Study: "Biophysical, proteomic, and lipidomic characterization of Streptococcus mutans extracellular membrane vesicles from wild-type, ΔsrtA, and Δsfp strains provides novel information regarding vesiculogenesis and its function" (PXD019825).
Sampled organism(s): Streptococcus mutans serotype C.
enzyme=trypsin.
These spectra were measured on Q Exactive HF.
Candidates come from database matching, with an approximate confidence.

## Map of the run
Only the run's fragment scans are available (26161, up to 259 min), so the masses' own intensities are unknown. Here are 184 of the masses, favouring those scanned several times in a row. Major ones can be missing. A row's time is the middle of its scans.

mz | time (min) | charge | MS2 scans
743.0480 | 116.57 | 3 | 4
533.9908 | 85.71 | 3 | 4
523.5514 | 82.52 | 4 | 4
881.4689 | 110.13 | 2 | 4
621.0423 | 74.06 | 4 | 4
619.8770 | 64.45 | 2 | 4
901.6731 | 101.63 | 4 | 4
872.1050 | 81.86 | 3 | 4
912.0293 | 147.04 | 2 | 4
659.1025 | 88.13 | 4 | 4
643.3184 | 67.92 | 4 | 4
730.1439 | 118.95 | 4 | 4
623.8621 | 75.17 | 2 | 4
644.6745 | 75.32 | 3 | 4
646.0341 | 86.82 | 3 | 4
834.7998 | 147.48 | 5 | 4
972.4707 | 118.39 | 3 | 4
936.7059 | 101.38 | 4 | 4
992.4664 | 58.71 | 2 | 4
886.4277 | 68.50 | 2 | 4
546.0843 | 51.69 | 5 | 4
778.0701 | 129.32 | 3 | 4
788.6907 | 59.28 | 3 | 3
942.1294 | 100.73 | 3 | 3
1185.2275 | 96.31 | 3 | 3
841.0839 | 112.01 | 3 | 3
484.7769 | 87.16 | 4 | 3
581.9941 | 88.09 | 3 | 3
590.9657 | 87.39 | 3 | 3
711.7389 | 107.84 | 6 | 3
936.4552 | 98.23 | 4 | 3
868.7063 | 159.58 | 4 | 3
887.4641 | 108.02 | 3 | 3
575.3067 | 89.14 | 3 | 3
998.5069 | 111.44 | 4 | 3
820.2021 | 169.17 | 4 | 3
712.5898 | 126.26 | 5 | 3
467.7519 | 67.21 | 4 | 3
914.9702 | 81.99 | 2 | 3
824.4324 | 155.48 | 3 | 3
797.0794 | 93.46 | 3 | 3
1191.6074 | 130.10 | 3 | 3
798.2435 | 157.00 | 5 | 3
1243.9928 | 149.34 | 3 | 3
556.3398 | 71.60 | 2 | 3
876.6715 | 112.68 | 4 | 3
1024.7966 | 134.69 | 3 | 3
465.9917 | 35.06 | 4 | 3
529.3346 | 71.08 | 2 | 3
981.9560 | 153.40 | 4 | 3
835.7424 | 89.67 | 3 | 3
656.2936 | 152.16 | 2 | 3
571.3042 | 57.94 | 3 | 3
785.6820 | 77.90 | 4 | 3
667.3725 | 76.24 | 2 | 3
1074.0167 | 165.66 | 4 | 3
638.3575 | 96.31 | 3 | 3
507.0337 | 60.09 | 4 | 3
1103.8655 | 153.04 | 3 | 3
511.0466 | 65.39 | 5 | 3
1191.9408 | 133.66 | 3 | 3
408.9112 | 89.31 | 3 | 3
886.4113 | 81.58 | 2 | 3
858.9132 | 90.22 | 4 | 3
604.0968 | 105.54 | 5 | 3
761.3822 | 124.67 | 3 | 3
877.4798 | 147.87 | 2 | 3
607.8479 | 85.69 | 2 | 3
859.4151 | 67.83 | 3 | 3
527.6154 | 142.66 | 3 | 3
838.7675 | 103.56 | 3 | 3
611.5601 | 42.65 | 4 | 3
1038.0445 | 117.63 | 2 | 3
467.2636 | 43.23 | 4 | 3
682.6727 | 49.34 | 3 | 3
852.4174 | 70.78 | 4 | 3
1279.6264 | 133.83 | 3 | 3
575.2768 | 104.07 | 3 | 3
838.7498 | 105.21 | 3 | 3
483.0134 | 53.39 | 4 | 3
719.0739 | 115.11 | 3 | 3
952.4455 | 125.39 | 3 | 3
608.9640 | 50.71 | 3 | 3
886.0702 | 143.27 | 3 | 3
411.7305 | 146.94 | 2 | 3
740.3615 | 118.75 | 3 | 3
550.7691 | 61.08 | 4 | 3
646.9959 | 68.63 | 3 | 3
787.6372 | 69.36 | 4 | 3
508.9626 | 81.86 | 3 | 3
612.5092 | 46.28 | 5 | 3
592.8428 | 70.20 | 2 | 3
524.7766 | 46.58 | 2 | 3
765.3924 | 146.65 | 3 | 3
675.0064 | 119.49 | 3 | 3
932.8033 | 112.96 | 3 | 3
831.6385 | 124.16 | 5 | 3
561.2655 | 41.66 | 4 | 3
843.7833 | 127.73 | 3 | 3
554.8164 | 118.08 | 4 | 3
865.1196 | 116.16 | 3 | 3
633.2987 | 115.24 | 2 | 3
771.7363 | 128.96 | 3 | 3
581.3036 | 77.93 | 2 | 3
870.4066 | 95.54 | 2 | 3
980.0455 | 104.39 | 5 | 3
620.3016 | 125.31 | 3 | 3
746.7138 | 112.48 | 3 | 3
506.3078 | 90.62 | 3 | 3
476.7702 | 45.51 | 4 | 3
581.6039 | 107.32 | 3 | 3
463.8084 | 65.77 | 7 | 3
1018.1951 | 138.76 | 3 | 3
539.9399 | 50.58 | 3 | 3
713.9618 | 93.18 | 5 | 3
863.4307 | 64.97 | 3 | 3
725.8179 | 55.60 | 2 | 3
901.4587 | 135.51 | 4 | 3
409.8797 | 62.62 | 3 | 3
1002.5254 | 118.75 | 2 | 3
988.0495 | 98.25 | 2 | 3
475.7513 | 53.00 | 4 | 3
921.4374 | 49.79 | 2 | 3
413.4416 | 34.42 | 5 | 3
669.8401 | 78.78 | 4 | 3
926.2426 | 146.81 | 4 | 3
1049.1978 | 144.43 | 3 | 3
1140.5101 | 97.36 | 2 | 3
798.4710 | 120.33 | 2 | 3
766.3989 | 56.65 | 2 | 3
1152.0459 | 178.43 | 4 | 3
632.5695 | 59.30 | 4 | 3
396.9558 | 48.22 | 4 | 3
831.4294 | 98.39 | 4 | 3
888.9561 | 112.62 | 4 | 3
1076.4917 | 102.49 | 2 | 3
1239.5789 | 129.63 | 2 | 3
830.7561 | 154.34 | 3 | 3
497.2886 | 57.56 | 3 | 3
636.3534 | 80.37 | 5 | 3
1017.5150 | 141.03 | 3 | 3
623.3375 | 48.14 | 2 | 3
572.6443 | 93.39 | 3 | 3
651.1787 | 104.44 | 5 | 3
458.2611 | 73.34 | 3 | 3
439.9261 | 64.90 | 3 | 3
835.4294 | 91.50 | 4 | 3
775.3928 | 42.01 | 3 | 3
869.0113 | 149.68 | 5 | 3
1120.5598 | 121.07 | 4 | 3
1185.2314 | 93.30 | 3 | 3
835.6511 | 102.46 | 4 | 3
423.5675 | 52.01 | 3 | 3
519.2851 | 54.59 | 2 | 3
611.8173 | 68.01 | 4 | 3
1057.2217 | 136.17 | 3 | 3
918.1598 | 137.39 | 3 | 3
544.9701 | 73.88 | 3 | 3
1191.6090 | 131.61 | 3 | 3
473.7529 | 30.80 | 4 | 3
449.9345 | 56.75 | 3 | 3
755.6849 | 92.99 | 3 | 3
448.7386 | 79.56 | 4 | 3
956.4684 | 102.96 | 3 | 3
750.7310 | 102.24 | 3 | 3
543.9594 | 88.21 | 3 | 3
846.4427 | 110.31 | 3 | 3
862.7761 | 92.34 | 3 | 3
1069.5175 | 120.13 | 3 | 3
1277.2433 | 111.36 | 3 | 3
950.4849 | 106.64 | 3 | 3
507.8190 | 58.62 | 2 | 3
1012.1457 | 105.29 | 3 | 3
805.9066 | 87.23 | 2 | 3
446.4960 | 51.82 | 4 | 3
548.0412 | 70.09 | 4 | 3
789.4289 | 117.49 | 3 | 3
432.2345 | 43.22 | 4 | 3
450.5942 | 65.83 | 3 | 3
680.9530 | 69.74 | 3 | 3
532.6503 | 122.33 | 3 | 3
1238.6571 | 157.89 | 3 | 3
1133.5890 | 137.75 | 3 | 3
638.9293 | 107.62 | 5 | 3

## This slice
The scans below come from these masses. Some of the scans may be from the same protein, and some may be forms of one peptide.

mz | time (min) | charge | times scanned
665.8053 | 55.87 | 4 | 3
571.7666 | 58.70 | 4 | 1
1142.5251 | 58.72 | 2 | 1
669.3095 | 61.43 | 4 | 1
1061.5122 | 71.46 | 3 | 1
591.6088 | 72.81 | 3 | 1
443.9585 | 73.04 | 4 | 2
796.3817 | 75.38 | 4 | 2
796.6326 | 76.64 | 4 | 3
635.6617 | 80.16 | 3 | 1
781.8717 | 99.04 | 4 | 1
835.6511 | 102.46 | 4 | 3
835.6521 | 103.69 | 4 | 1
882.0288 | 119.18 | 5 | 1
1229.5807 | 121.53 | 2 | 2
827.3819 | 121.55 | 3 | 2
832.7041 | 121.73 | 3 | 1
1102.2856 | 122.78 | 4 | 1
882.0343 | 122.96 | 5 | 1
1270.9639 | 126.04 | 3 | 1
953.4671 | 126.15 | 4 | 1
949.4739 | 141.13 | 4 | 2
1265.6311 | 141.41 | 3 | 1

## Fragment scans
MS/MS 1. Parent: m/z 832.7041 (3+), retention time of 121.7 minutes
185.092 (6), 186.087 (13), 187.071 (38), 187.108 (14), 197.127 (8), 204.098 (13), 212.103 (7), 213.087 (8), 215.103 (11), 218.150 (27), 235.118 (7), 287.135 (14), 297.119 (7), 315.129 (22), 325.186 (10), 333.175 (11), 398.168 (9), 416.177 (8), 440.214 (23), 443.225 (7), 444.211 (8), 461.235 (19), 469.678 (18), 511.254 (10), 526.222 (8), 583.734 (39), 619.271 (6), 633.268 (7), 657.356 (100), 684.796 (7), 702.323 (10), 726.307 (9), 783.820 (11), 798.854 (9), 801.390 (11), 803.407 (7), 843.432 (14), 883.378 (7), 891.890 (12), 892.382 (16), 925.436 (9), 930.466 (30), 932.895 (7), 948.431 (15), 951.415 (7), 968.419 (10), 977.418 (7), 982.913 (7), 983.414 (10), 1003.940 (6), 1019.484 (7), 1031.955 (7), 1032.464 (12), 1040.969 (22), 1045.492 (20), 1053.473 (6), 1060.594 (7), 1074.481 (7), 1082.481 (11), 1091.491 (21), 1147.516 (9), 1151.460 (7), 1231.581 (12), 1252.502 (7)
Candidates, best first: unassigned

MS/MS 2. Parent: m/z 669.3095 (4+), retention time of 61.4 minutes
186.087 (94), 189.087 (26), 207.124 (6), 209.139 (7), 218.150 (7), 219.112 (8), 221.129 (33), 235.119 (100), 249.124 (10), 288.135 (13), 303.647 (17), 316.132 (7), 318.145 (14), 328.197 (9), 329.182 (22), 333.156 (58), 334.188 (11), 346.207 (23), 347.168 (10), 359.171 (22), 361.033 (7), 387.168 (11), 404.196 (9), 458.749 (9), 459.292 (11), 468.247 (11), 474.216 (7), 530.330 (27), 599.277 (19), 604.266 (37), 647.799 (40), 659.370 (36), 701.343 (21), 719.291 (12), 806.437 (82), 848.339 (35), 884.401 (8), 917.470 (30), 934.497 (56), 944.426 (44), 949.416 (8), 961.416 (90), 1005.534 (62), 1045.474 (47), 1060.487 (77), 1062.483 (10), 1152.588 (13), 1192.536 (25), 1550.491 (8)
Candidates, best first: {"STFTGADNIAMRDPHVIEDE(+14.02)NGDR": "speculative"}
Matched peaks:
y8: 961.416
y9: 1060.487
y11^2+: 647.799
y5: 604.266
y7: 848.339
b2: 189.087
y10^2+: 599.277
b3-H2O: 318.145
y6: 719.291
int(PHV): 334.188
y3: 347.168
y15^2+: 884.401

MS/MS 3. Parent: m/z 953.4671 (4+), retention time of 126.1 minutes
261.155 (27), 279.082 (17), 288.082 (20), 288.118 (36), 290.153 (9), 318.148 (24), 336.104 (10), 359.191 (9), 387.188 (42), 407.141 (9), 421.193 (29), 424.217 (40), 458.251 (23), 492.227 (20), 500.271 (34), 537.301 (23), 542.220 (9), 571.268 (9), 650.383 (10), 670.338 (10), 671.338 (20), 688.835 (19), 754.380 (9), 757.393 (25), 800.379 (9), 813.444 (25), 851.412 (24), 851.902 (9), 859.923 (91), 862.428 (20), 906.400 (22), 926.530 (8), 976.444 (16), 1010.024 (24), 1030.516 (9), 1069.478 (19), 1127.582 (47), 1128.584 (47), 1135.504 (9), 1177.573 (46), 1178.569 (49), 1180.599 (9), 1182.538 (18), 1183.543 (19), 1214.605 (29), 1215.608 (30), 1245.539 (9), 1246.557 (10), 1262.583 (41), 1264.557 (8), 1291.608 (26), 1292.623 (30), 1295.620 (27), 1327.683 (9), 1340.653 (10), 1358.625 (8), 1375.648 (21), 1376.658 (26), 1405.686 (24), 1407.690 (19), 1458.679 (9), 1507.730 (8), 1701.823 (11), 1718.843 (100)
Candidates, best first: {"TGEVINWNGYQLVVAM(+15.99)MGIPNTNDNHIYLLYNK": "tentative", "TGEVINWNGYQLVVAMM(+15.99)GIPNTNDNHIYLLYNK": "tentative"}
The peaks do not settle the modification site.
Matched peaks for the first candidate:
y14: 1718.843
y14^2+: 859.923
b4: 387.188
b11: 1262.583
y3: 424.217
b3: 288.118
b5: 500.271
y2: 261.155
b12 M+1: 1376.658
y6: 813.444
y14-NH3^2+: 851.412
int(VAM(+15.99)): 318.148
y4: 537.301
b12: 1375.648
y14-NH3: 1701.823
y5: 650.383
int(M(+15.99)MG): 336.104
b11-NH3: 1245.539
a4: 359.191
y12^2+: 754.380
int(AM(+15.99)MG): 407.141
b7: 800.379
int(PNTND): 542.220
y7: 926.530
y12: 1507.730
b12-NH3: 1358.625

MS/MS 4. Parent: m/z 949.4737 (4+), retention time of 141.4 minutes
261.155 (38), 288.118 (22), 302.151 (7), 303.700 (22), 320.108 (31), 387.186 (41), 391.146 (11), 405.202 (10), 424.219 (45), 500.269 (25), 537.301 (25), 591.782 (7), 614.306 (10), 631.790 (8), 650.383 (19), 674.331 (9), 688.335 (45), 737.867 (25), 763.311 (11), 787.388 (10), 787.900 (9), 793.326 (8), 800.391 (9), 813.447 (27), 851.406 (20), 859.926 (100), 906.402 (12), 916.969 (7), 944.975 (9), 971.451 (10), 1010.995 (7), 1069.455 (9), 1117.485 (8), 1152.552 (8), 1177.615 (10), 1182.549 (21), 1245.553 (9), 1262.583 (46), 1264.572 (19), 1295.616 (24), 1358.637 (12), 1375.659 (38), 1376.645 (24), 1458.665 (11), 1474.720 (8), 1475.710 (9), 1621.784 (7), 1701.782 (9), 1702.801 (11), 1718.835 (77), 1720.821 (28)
Candidates, best first: {"TGEVINWNGYQLVVAMMGIPNTNDNHIYLLYNK": "firm"}
Matched peaks:
y14^2+: 859.926
y14: 1718.835
b11: 1262.583
y3: 424.219
b4: 387.186
b12: 1375.659
y2: 261.155
int(MMG): 320.108
y6: 813.447
b5: 500.269
y4: 537.301
b3: 288.118
y14-NH3^2+: 851.406
y5: 650.383
b12-NH3: 1358.637
int(AMMG): 391.146
b9: 971.451
y9: 1177.615
b6: 614.306
y16^2+: 944.975
b7: 800.391
b11-NH3: 1245.553
b13: 1474.720
y20-NH3^2+: 1152.552
b10-NH3: 1117.485
y13: 1621.784
int(VAM): 302.151

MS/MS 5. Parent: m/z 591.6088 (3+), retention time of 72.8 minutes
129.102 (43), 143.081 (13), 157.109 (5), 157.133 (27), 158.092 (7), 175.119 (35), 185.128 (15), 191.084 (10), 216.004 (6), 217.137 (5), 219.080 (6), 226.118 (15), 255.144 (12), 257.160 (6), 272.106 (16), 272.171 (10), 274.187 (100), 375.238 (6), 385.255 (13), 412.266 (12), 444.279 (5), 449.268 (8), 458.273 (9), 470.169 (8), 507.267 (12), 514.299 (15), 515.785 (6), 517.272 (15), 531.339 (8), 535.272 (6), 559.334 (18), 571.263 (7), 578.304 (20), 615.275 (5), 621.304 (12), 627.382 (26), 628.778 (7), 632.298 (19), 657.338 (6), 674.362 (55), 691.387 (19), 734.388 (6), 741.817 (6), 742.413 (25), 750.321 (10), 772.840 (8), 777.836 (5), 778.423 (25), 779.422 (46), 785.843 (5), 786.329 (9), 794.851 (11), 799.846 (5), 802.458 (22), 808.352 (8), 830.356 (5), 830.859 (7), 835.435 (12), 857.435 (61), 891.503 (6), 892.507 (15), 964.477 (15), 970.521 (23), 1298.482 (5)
Candidates, best first: {"LATATVNLGFDDQDVR and a calcium ion in place of two protons (+37.947 Da), position not fixed by the fragments": "tentative"}
Matched peaks:
y2: 274.187
y1: 175.119
a2: 157.133
y5: 632.298
b2: 185.128
y4: 517.272
y14^2+: 794.851
y14-NH3^2+: 786.329
y1-NH3: 158.092
y2-NH3: 257.160
y5-NH3: 615.275
y14-H2O^2+: 785.843
y1-H2O: 157.109

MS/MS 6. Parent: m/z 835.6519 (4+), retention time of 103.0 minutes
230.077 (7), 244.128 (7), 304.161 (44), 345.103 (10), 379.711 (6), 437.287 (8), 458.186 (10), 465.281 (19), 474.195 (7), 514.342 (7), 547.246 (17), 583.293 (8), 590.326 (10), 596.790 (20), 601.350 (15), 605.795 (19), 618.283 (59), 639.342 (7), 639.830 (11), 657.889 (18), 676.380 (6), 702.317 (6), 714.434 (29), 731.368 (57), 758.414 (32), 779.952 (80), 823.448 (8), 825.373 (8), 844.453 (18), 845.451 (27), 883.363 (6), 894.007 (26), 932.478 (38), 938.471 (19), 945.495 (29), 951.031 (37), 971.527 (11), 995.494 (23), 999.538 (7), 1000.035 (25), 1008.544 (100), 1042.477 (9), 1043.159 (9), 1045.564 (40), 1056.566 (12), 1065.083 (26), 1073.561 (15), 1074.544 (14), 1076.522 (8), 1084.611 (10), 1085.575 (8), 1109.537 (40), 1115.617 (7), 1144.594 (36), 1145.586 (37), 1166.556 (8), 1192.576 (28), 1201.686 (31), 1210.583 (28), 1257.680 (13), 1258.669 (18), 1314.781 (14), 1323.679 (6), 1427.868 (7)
Candidates, best first: {"LTSDAQTGHQMTYQEFDKIAQTLIAQDER as its M+1 isotope": "tentative", "LTSDAQ(+0.98)TGHQMTYQEFDKIAQTLIAQDER": "speculative", "LTSDAQTGHQ(+0.98)MTYQEFDKIAQTLIAQDER": "speculative", "LTSDAQTGHQMTYQ(+0.98)EFDKIAQTLIAQDER": "speculative"}
Matched peaks for the first candidate:
y5: 618.283
y6: 731.368
y2: 304.161
y10: 1144.594
y8: 945.495
y7 M+1: 845.451
y7: 844.453
y4: 547.246
y9: 1073.561
y11: 1257.680
y18-NH3^2+: 1076.522

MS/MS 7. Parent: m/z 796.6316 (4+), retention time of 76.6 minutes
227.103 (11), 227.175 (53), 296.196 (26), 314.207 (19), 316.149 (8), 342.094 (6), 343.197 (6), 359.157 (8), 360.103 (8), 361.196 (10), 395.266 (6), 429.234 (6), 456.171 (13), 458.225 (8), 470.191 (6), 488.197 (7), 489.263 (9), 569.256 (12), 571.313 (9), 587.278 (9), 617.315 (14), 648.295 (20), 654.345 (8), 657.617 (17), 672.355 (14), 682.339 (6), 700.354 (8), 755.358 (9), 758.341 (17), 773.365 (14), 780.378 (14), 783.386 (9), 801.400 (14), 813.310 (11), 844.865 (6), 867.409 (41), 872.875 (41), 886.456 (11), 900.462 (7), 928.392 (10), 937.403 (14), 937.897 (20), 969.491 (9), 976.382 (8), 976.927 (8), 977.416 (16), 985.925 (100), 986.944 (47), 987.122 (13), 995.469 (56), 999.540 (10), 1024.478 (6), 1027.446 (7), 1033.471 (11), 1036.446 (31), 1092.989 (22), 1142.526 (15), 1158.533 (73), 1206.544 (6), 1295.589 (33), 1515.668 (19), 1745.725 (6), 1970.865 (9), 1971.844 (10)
Candidates, best first: {"ILSVEN(+0.98)DKVLTPEGGDGYHYQSYQQWR": "good"}
Matched peaks:
y16^2+: 985.925
y8: 1158.533
y7: 995.469
b2: 227.175
y14^2+: 872.875
y6: 867.409
y9: 1295.589
y17^2+: 1036.446
b3-H2O: 296.196
y18^2+: 1092.989
y15^2+ M+1: 937.897
y9^2+: 648.295
y11: 1515.668
b3: 314.207
y11^2+: 758.341
y16^3+: 657.617
y16-NH3^2+: 977.416
y19^2+: 1142.526
y4: 617.315
y15^2+: 937.403
y5: 780.378
int(PEGGD): 456.171
int(PE): 227.103
b9: 999.540
y15-H2O^2+: 928.392
y2: 361.196
int(N(+0.98)DKV): 458.225
int(EN(+0.98)D): 360.103
int(N(+0.98)DK): 359.157
y16-H2O^2+: 976.927
int(SVE): 316.149
b8: 900.462
int(EN(+0.98)DK): 488.197
y17-H2O^2+: 1027.446
b4-H2O: 395.266
int(DKV): 343.197
int(EN(+0.98)D-H2O): 342.094
int(LSVE): 429.234

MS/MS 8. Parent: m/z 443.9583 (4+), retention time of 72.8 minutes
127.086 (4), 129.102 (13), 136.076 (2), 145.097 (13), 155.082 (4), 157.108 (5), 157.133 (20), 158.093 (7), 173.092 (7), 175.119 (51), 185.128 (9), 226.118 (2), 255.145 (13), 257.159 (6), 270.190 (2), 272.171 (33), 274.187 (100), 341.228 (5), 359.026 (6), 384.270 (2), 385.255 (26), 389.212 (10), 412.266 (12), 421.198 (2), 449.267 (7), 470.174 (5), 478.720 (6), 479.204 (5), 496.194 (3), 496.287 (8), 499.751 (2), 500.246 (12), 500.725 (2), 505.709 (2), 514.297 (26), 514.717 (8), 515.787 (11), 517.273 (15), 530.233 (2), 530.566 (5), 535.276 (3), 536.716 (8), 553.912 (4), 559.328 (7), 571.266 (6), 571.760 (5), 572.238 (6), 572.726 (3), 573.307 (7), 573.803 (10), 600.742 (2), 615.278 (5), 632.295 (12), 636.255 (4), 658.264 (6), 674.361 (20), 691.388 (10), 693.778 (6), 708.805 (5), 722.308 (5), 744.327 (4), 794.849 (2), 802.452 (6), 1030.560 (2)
Candidates, best first: {"LATATVNLGFDDQDVR + a calcium ion in place of two protons (+37.947 Da) (site open)": "good"}
Matched peaks:
y2: 274.187
y1: 175.119
a2: 157.133
y4: 517.273
int(AT-CO): 145.097
y4-NH3: 500.246
y5: 632.295
y3: 389.212
b2: 185.128
int(AT): 173.092
y1-NH3: 158.093
y2-NH3: 257.159
y12^2+: 708.805
y5-NH3: 615.278
y1-H2O: 157.108
int(AT-H2O): 155.082
y13^2+: 744.327
y14^2+: 794.849

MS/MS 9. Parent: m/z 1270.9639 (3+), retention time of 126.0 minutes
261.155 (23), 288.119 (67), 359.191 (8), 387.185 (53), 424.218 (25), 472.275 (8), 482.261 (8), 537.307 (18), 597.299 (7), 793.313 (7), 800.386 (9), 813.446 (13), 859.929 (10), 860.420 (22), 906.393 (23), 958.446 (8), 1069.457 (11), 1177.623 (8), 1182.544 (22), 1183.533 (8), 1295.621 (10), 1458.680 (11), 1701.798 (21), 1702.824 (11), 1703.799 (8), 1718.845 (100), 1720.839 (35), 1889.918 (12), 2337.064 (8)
Candidates, best first: {"TGEVINWNGYQLVVAM(+15.99)MGIPNTNDNHIYLLYNK": "tentative", "TGEVINWNGYQLVVAMM(+15.99)GIPNTNDNHIYLLYNK": "tentative"}
The peaks do not settle the modification site.
Matched peaks for the first candidate:
y14: 1718.845
b3: 288.119
b4: 387.185
y3: 424.218
y2: 261.155
y14-NH3: 1701.798
y4: 537.307
y6: 813.446
y14^2+: 859.929
b7: 800.386
a4: 359.191
y9: 1177.623
b5-H2O: 482.261

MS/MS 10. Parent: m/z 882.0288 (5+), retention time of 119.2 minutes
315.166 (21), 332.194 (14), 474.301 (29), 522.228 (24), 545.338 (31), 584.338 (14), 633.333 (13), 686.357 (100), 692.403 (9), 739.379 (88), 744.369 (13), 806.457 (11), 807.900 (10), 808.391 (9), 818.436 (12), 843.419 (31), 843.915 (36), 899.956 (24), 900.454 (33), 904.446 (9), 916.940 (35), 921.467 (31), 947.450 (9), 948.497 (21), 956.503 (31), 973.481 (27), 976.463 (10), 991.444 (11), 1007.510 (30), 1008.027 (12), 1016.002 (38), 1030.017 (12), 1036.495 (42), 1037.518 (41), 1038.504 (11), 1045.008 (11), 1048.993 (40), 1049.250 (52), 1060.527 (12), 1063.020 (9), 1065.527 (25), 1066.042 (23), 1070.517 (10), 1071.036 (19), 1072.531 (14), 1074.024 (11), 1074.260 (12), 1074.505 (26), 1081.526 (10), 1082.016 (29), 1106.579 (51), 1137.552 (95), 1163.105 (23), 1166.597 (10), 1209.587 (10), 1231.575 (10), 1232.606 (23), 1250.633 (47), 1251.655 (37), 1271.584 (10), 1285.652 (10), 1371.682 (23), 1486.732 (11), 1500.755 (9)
Candidates, best first: {"LTSDAQTGHQMTYQEFDKIAQTLIAQDERYAIPYFNAK": "good"}
Matched peaks:
y11^2+: 686.357
y6: 739.379
y19^2+: 1106.579
y14^2+ M+1: 843.915
y15^2+ M+1: 900.454
y14^2+: 843.419
y16^2+: 956.503
y15^2+: 899.956
y11: 1371.682
y20^2+: 1163.105
y3-NH3: 315.166
y18^2+: 1071.036
y3: 332.194
y21^3+: 818.436
y12: 1486.732
b12: 1271.584
y13^2+: 807.900

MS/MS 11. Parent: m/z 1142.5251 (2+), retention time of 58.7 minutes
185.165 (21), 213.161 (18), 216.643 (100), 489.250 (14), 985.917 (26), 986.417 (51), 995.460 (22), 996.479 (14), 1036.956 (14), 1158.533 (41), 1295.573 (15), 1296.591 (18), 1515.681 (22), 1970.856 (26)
Relative to scan 7, this peptide measures about 899.46 Da lighter. Recurring here: that scan's y7, y8, y9, y11 and y16^2+.
Candidates, best first: {"VLTPEGGDGYHYQSYQQWR": "good"}
Matched peaks:
y16^2+ M+1: 986.417
y8: 1158.533
y16^2+: 985.917
y16: 1970.856
y11: 1515.681
y7: 995.460
a2: 185.165
b2: 213.161
y9: 1295.573
y3: 489.250

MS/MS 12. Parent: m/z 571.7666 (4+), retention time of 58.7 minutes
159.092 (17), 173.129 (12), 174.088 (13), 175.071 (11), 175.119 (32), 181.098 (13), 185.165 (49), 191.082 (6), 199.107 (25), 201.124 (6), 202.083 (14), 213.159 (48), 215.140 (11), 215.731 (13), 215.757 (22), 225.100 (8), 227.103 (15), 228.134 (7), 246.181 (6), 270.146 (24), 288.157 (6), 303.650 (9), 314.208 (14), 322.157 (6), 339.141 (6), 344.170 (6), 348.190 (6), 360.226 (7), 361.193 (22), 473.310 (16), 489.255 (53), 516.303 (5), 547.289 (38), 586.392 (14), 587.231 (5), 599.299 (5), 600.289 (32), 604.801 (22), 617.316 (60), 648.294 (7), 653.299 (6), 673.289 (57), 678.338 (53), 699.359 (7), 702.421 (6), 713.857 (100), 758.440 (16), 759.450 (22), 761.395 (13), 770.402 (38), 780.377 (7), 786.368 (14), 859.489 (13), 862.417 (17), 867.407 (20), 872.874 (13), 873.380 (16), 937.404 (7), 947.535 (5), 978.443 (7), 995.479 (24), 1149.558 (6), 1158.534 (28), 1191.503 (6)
Same neutral mass as scan 11, at another charge and at about the same time. Recurring here: scan 11's b2, y3, y7 and y8.
Candidates, best first: {"VLTPEGGDGYHYQSYQQWR": "firm"}
Matched peaks:
y4: 617.316
y3: 489.255
a2: 185.165
b2: 213.159
y1: 175.119
y4-NH3: 600.289
y8: 1158.534
y7: 995.479
y2: 361.193
y6: 867.407
Imm-W: 159.092
y14^2+ M+1: 873.380
b3: 314.208
y14^2+: 872.874
y7-NH3: 978.443
y5: 780.377
y15^2+: 937.404
y9^2+: 648.294
y2-NH3: 344.170
Likely also present: NSLSHNLSTGDLLNVK (3+, m/z 571.30): b2 202.083, y2 246.181, y3 360.226, y4 473.310, y5 586.392, b6 653.299, y7 758.440, y8 859.489

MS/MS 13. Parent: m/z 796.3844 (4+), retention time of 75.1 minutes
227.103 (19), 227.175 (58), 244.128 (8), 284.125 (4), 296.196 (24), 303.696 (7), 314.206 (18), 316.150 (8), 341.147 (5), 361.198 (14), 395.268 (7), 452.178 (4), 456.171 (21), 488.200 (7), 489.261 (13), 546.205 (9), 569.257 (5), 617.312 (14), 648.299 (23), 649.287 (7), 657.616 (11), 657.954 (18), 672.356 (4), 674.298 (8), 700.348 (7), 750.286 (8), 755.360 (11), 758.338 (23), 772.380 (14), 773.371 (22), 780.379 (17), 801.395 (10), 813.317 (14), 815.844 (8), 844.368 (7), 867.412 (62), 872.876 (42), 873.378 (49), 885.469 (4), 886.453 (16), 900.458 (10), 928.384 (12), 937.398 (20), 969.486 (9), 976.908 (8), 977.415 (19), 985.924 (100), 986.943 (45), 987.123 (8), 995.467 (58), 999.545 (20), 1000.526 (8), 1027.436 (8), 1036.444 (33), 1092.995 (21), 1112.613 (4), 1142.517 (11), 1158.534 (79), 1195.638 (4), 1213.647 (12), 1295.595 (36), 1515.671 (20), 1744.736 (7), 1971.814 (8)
Compared with scan 7, the neutral mass is about 0.99 Da lighter. Shared peaks include that scan's y11^2+, y14^2+, y15^2+, y16^2+, y16^3+, y17^2+, y18^2+ and y19^2+.
Candidates, best first: {"ILSVENDKVLTPEGGDGYHYQSYQQWR": "firm"}
Matched peaks:
y16^2+: 985.924
y8: 1158.534
y6: 867.412
y7: 995.467
b2: 227.175
y14^2+ M+1: 873.378
y14^2+: 872.876
y9: 1295.595
y17^2+: 1036.444
b3-H2O: 296.196
y11^2+: 758.338
y9^2+: 648.299
y18^2+: 1092.995
int(PEGGD): 456.171
y11: 1515.671
y15^2+: 937.398
int(PE): 227.103
y16-NH3^2+: 977.415
b3: 314.206
y16^3+ M+1: 657.954
y5: 780.379
y4: 617.312
y2: 361.198
y3: 489.261
y15-H2O^2+: 928.384
y19^2+: 1142.517
y16^3+: 657.616
int(DK): 244.128
y16-H2O^2+: 976.908
int(SVE): 316.150
y12^2+: 815.844
y17-H2O^2+: 1027.436
y14: 1744.736
y13^2+: 844.368
b4-H2O: 395.268
int(PEGG): 341.147
b11-NH3: 1195.638
int(PEG): 284.125

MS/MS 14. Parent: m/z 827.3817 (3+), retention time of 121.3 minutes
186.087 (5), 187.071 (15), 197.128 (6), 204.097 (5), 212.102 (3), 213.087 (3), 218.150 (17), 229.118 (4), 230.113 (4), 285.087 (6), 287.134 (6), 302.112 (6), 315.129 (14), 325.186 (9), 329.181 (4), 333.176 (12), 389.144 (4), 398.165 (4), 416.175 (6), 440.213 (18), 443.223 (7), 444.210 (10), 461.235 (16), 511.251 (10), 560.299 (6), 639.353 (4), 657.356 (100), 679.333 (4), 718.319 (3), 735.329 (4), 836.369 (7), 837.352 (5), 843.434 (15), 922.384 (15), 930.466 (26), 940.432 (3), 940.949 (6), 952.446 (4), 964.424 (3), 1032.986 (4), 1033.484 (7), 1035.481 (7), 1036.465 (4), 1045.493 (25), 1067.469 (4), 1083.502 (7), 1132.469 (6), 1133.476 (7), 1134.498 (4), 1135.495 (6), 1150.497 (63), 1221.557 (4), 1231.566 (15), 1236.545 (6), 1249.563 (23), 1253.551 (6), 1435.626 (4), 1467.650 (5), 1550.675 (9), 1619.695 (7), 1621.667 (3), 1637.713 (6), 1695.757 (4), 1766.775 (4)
Candidates, best first: {"DAQTGQIADLDVWDSWPVQDAK with a sodium ion in place of a proton (+21.982 Da); the site is not settled": "good"}
Matched peaks:
y6: 657.356
b11: 1150.497
y8: 930.466
y9: 1045.493
b12: 1249.563
int(PVQD): 440.213
y2: 218.150
y4: 461.235
y7: 843.434
y10: 1231.566
b2: 187.071
b9: 922.384
b3: 315.129
y3: 333.176
int(PVQDA): 511.251
y4-NH3: 444.210
int(PVQ): 325.186
b14: 1550.675
b11-NH3: 1133.476
b15-H2O: 1619.695
y18^2+ M+1: 1033.484
y19^2+: 1083.502
y4-H2O: 443.223
b4: 416.175
a3: 287.134
b15: 1637.713
int(PV): 197.128
int(WD): 302.112
y5: 560.299
int(GQ): 186.087
b4-H2O: 398.165
int(WDS): 389.144
y18^2+: 1032.986
int(QT): 230.113
y14: 1695.757
y6^2+: 329.181
int(LD): 229.118
int(QT-H2O): 212.102

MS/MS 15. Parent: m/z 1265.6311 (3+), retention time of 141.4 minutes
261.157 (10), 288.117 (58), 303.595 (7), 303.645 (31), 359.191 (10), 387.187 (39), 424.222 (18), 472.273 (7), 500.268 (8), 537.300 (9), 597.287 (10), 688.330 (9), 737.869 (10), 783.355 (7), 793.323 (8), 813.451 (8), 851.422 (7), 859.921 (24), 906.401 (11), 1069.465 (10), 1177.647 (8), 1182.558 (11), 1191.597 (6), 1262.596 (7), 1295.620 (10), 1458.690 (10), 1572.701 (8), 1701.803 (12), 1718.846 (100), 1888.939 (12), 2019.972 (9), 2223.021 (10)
Same neutral mass as scan 4, at another charge and at about the same time. Shared peaks include that scan's b5, b11, y2, y3, y4, y6, y14 and y14^2+.
Candidates, best first: {"TGEVINWNGYQLVVAMMGIPNTNDNHIYLLYNK": "good"}
Matched peaks:
y14: 1718.846
b3: 288.117
b4: 387.187
y14^2+: 859.921
y3: 424.222
y14-NH3: 1701.803
y16: 1888.939
y2: 261.157
a4: 359.191
b6-NH3: 597.287
y4: 537.300
y17: 2019.972
y9: 1177.647
y6: 813.451
b5: 500.268
b11: 1262.596
y14-NH3^2+: 851.422
a5: 472.273
b7-NH3: 783.355

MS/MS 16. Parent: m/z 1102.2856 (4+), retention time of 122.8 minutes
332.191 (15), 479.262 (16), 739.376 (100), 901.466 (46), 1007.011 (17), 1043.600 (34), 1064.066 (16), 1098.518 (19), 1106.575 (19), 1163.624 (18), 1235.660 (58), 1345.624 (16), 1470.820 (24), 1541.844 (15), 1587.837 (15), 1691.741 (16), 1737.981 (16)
The same neutral mass as scan 10, at another charge, but 4 min later. The peaks in common include scan 10's y3, y6 and y19^2+.
Candidates, best first: {"LTSDAQTGHQMTYQEFDKIAQTLIAQDERYAIPYFNAK": "tentative"}
Matched peaks:
y6: 739.376
y19^2+: 1106.575
y17^2+: 1007.011
b15: 1691.741
y4: 479.262
y3: 332.191

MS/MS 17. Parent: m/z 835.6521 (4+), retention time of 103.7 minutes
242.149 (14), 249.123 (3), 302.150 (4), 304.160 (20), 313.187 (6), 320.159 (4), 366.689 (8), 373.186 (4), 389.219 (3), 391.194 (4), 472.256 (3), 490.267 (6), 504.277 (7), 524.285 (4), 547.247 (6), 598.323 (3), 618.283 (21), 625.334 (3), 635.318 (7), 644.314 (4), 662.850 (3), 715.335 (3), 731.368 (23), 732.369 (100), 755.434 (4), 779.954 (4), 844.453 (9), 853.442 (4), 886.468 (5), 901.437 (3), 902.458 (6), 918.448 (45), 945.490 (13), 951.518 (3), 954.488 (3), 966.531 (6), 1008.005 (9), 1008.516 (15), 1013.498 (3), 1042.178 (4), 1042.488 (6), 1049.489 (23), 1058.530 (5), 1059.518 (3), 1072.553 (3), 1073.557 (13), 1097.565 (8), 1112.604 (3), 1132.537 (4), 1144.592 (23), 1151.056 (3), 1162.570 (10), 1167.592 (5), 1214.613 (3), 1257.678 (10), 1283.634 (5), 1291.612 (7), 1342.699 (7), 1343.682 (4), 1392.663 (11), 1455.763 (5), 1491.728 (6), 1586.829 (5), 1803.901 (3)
Candidates, best first: {"LTSDAQTGHQMTYQEFDKIAQTLIAQDER as its M+1 isotope": "tentative", "LTSDAQTGHQMTYQ(+0.98)EFDKIAQTLIAQDER": "speculative", "LTSDAQ(+0.98)TGHQMTYQEFDKIAQTLIAQDER": "speculative", "LTSDAQTGHQ(+0.98)MTYQEFDKIAQTLIAQDER": "speculative"}
Matched peaks for the first candidate:
y6 M+1: 732.369
y10: 1144.592
y6: 731.368
y5: 618.283
y2: 304.160
y8: 945.490
y9: 1073.557
y11: 1257.678
y7: 844.453
int(FDKI): 504.277
y4: 547.247
int(IAQ): 313.187
int(FDK): 391.194

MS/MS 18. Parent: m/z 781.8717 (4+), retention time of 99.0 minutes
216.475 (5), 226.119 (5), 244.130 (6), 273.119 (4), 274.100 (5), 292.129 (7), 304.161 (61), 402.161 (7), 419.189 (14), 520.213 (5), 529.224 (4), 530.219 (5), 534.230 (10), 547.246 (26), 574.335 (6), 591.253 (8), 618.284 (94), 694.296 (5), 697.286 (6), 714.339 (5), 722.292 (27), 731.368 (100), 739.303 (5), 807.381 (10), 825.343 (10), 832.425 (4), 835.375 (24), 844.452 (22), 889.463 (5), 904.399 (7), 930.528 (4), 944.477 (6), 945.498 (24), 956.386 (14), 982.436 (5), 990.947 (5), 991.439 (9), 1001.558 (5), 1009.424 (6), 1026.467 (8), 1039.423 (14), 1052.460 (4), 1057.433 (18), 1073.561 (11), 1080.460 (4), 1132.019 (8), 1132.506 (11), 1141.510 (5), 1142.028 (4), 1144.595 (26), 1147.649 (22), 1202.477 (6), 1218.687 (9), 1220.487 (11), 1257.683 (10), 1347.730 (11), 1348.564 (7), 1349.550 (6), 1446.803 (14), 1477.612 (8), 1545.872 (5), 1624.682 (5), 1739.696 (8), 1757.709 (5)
Candidates, best first: {"SDAQTGHQMTYQEFDKIAQTLIAQDER": "firm"}
Matched peaks:
y6: 731.368
y5: 618.284
y2: 304.161
y4: 547.246
y10: 1144.595
y8: 945.498
y7: 844.452
b10: 1057.433
b10-H2O: 1039.423
y3: 419.189
b9: 956.386
y9: 1073.561
b11: 1220.487
b20-NH3^2+: 1132.506
b8: 825.343
y11: 1257.683
b18^2+: 1026.467
b15: 1739.696
b13: 1477.612
b20-H2O^2+: 1132.019
int(YQ): 292.129
b12: 1348.564
b4: 402.161
b7: 697.286
y16-NH3^2+: 944.477
b11-H2O: 1202.477
int(DK): 244.130
y4-NH3: 530.219
b17^2+: 990.947
b3: 274.100
b14: 1624.682
b13^2+: 739.303
y6-NH3: 714.339
b17-NH3^2+: 982.436
b10-H2O^2+: 520.213
b10^2+: 529.224

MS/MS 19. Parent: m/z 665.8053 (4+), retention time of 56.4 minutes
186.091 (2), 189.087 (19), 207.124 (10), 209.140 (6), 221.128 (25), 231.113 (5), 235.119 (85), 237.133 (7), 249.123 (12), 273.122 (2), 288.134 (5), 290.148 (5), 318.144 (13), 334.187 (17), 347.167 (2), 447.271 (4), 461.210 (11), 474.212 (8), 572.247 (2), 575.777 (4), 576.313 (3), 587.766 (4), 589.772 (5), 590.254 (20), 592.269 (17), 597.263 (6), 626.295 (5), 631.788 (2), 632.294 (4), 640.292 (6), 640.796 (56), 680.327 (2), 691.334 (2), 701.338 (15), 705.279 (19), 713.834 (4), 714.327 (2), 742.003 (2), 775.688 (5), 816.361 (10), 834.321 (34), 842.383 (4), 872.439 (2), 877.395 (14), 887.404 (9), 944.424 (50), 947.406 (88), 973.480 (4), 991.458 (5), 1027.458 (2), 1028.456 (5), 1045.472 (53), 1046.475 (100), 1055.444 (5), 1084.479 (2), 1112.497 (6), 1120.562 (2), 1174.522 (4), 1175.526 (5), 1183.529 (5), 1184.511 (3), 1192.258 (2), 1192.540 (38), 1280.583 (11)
Candidates, best first: {"STFTGADNIAMRDPHVIEDENGDR": "firm"}
Matched peaks:
y9: 1046.475
y8: 947.406
int(PH): 235.119
y11^2+: 640.796
y7: 834.321
int(TF-CO): 221.128
y5: 590.254
b2: 189.087
y6: 705.279
y10^2+: 592.269
int(PHV): 334.187
y15^2+: 877.395
b3-H2O: 318.144
int(TF): 249.123
y11: 1280.583
y4: 461.210
int(PH-CO): 207.124
prec^3+: 887.404
y8^2+: 474.212
int(HV): 237.133
int(HV-CO): 209.140
y20^2+: 1112.497
y9-H2O: 1028.456
y2: 290.148
y10: 1183.529
int(TF-H2O): 231.113
y21^3+: 775.688
int(PHVI): 447.271
y11-H2O^2+ M+1: 632.294
int(PHVIE): 576.313
y11-H2O^2+: 631.788
b19-NH3^2+: 1027.458
y2-NH3: 273.122
y20^3+: 742.003
y3: 347.167
y5-H2O: 572.247

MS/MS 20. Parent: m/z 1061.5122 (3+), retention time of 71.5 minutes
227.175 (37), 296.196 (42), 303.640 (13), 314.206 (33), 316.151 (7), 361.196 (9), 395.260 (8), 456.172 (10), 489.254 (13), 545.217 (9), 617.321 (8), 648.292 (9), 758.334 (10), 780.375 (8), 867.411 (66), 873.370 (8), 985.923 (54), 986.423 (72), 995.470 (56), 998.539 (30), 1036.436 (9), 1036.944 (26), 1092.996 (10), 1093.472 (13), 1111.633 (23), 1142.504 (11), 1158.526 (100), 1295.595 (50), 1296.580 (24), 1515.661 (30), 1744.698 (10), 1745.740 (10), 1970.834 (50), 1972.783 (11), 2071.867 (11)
Same neutral mass as scan 13, in a different charge state, but 4 min earlier. Shared peaks include that scan's y9, y9^2+, y11, y11^2+, y16^2+, y17^2+, y18^2+ and y19^2+.
Candidates, best first: {"ILSVENDKVLTPEGGDGYHYQSYQQWR": "firm"}
Matched peaks:
y8: 1158.526
y16^2+ M+1: 986.423
y6: 867.411
y7: 995.470
y16^2+: 985.923
y16: 1970.834
y9: 1295.595
b3-H2O: 296.196
b2: 227.175
b3: 314.206
y11: 1515.661
b9: 998.539
b10: 1111.633
y3: 489.254
y17: 2071.867
y19^2+: 1142.504
int(PEGGD): 456.172
y11^2+: 758.334
y18^2+: 1092.996
y9^2+: 648.292
y17^2+: 1036.436
y2: 361.196
y5: 780.375
b4-H2O: 395.260
y4: 617.321
int(SVE): 316.151

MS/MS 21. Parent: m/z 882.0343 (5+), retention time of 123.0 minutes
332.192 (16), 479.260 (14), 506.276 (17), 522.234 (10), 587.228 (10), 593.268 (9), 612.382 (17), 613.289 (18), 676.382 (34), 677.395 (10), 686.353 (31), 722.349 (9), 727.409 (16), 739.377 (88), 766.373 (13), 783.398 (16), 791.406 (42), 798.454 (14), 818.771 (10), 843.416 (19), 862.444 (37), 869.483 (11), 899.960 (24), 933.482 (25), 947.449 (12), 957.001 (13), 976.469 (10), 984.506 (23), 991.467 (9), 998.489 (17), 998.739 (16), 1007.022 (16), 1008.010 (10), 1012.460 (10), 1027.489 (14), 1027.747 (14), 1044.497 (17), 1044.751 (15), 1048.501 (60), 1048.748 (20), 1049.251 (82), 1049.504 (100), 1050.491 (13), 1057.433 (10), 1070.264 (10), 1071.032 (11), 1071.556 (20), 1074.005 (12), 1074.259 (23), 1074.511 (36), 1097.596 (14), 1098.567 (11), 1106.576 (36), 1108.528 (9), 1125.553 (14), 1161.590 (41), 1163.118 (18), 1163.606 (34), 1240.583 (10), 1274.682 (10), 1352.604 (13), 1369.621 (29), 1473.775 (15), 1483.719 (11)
The same precursor as scan 10, but 4 min later. The peaks in common include scan 10's y3, y6, y11^2+, y14^2+, y15^2+, y19^2+ and y20^2+.
Candidates, best first: {"LTSDAQTGHQMTYQEFDKIAQTLIAQDERYAIPYFNAK": "tentative"}
Matched peaks:
y6: 739.377
y19^2+: 1106.576
y11^2+: 686.353
y15^2+: 899.960
y14^2+: 843.416
y20^2+: 1163.118
y3: 332.192
y17^2+: 1007.022
y4: 479.260
y6-NH3: 722.349
Likely also present: IENQQGIDNIDEIIDAADGIM(+15.99)IAR (3+, m/z 881.77): y4 506.276, b5 613.289, y6 676.382, b7 783.398, y7 791.406, y8 862.444, y9 933.482, y10 1048.501, b10 1125.553, y11 1161.590, b11 1240.583, y12 1274.682, b12 1369.621

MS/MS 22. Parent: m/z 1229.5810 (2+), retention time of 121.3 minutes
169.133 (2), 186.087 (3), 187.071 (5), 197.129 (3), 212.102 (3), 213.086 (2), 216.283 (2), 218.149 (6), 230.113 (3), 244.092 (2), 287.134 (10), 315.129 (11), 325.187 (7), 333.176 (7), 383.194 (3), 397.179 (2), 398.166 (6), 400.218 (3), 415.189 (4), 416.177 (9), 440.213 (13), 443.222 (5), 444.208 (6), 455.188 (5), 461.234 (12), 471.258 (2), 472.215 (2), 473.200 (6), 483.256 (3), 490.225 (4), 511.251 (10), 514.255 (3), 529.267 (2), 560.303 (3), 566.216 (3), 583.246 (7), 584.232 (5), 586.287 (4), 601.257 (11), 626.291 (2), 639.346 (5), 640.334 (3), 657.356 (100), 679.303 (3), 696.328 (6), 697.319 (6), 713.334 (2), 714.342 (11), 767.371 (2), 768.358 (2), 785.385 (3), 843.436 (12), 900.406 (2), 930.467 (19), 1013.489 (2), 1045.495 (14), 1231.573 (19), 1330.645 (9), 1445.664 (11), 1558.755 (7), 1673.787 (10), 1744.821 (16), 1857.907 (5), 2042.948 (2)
Against scan 14, this peptide measures about 21.98 Da lighter. The peaks in common include that scan's y3, y4, y5, y6, y7, y8, y9 and y10. Moved by the same mass: that scan's b9 to 900.406, y14 to 1673.787.
Candidates, best first: {"DAQTGQIADLDVWDSWPVQDAK": "firm"}
Matched peaks:
y6: 657.356
y8: 930.467
y10: 1231.573
y15: 1744.821
y9: 1045.495
int(PVQD): 440.213
y4: 461.234
y7: 843.436
b3: 315.129
y12: 1445.664
b6: 601.257
b7: 714.342
int(PVQDA): 511.251
a3: 287.134
y14: 1673.787
y11: 1330.645
b4: 416.177
int(PVQ): 325.187
y3: 333.176
y13: 1558.755
b6-H2O: 583.246
y2: 218.149
b4-H2O: 398.166
b7-H2O: 696.328
y4-NH3: 444.208
b7-NH3: 697.319
b5: 473.200
y16: 1857.907
y4-H2O: 443.222
b5-H2O: 455.188
b2: 187.071
b6-NH3: 584.232
y6-H2O: 639.346
int(GQ): 186.087
y6-NH3: 640.334
int(TGQI): 400.218
b8: 785.385
y5: 560.303
int(QT): 230.113
int(QT-H2O): 212.102
int(PV): 197.129
int(QD): 244.092
b10: 1013.489
int(PV-CO): 169.133
b8-NH3: 768.358
b9: 900.406
b8-H2O: 767.371

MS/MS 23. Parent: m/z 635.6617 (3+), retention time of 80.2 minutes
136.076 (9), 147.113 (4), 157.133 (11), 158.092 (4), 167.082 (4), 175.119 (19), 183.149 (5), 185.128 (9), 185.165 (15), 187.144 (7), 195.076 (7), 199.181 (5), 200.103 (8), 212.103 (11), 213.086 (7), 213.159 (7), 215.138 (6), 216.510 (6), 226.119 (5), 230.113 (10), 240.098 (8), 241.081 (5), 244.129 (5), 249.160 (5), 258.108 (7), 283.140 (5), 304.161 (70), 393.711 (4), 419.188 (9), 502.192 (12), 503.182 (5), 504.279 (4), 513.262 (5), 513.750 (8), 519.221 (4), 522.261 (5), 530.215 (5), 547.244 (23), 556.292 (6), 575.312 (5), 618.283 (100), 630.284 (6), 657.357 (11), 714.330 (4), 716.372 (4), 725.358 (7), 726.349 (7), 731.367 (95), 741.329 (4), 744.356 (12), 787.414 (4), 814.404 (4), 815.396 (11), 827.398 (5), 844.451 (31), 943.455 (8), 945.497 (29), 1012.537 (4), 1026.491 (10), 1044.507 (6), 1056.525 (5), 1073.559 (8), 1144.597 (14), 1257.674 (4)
Against scan 18, the neutral mass is about 1219.49 Da lighter. The peaks in common include scan 18's y4, y5, y6, y7, y8, y9, y10 and y11.
Candidates, best first: {"QEFDKIAQTLIAQDER": "firm"}
Matched peaks:
y5: 618.283
y6: 731.367
y2: 304.161
y7: 844.451
y8: 945.497
y4: 547.244
y1: 175.119
y10: 1144.597
b6-NH3: 744.356
b4-H2O: 502.192
b7-NH3: 815.396
int(IA-CO): 157.133
a2: 230.113
y3: 419.188
int(IA): 185.128
int(AQ): 200.103
b2-H2O: 240.098
y9: 1073.559
b8-NH3: 943.455
int(TL-CO): 187.144
b2: 258.108
b5-H2O: 630.284
b9-NH3: 1044.507
int(TL): 215.138
b2-NH3: 241.081
b9-H2O^2+: 522.261
int(DK): 244.129
y4-NH3: 530.215
y9-NH3: 1056.525
int(FDKI): 504.279
y1-NH3: 158.092
y11: 1257.674
b7-H2O: 814.404

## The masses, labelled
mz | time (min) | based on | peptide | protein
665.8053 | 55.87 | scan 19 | STFTGADNIAMRDPHVIEDENGDR | ftf
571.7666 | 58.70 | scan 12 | VLTPEGGDGYHYQSYQQWR | ftf
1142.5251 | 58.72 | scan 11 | VLTPEGGDGYHYQSYQQWR | ftf
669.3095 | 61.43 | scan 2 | STFTGADNIAMRDPHVIEDE(+14.02)NGDR (only a guess) | ftf, if the peptide is right
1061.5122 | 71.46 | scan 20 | ILSVENDKVLTPEGGDGYHYQSYQQWR | ftf
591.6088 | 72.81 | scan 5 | LATATVNLGFDDQDVR with a calcium ion in place of two protons (+37.947 Da) (unlocalised) (only a guess) | ftf, if the peptide is right
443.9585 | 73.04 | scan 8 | LATATVNLGFDDQDVR and a calcium ion in place of two protons (+37.947 Da), position not fixed by the fragments | ftf
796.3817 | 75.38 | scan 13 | ILSVENDKVLTPEGGDGYHYQSYQQWR | ftf
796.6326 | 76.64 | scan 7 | ILSVEN(+0.98)DKVLTPEGGDGYHYQSYQQWR | ftf
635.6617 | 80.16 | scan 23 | QEFDKIAQTLIAQDER | ftf
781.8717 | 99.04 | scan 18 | SDAQTGHQMTYQEFDKIAQTLIAQDER | ftf
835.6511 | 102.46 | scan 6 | LTSDAQTGHQMTYQEFDKIAQTLIAQDER as its M+1 isotope (uncertain) | ftf, if the peptide is right
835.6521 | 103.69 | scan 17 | LTSDAQTGHQMTYQEFDKIAQTLIAQDER as its M+1 isotope (modification uncertain) | ftf
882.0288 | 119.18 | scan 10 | LTSDAQTGHQMTYQEFDKIAQTLIAQDERYAIPYFNAK | ftf
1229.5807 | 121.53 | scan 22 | DAQTGQIADLDVWDSWPVQDAK | ftf
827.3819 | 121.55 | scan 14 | DAQTGQIADLDVWDSWPVQDAK, carrying a sodium ion in place of a proton (+21.982 Da) at an undetermined site | ftf
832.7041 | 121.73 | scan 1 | unknown | -
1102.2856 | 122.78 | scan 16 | LTSDAQTGHQMTYQEFDKIAQTLIAQDERYAIPYFNAK (uncertain) | ftf, if the peptide is right
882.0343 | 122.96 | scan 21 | LTSDAQTGHQMTYQEFDKIAQTLIAQDERYAIPYFNAK (uncertain) | ftf, if the peptide is right
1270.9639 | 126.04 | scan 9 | TGEVINWNGYQLVVAM(+15.99)MGIPNTNDNHIYLLYNK (site uncertain) | ftf
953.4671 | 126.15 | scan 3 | TGEVINWNGYQLVVAM(+15.99)MGIPNTNDNHIYLLYNK (site uncertain) | ftf
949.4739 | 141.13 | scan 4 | TGEVINWNGYQLVVAMMGIPNTNDNHIYLLYNK | ftf
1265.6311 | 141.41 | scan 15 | TGEVINWNGYQLVVAMMGIPNTNDNHIYLLYNK | ftf

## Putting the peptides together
- Scans 3, 4, 7, 8, 9, 10, 11, 12, 13, 14, 15, 17, 18, 19, 20, 22 and 23: 10 peptides of Levansucrase (ftf, P11701). These scans cover residues 184-221, 233-287 and 345-411 of its 795 residues. Scans 2, 5, 6, 16 and 21 may belong here too.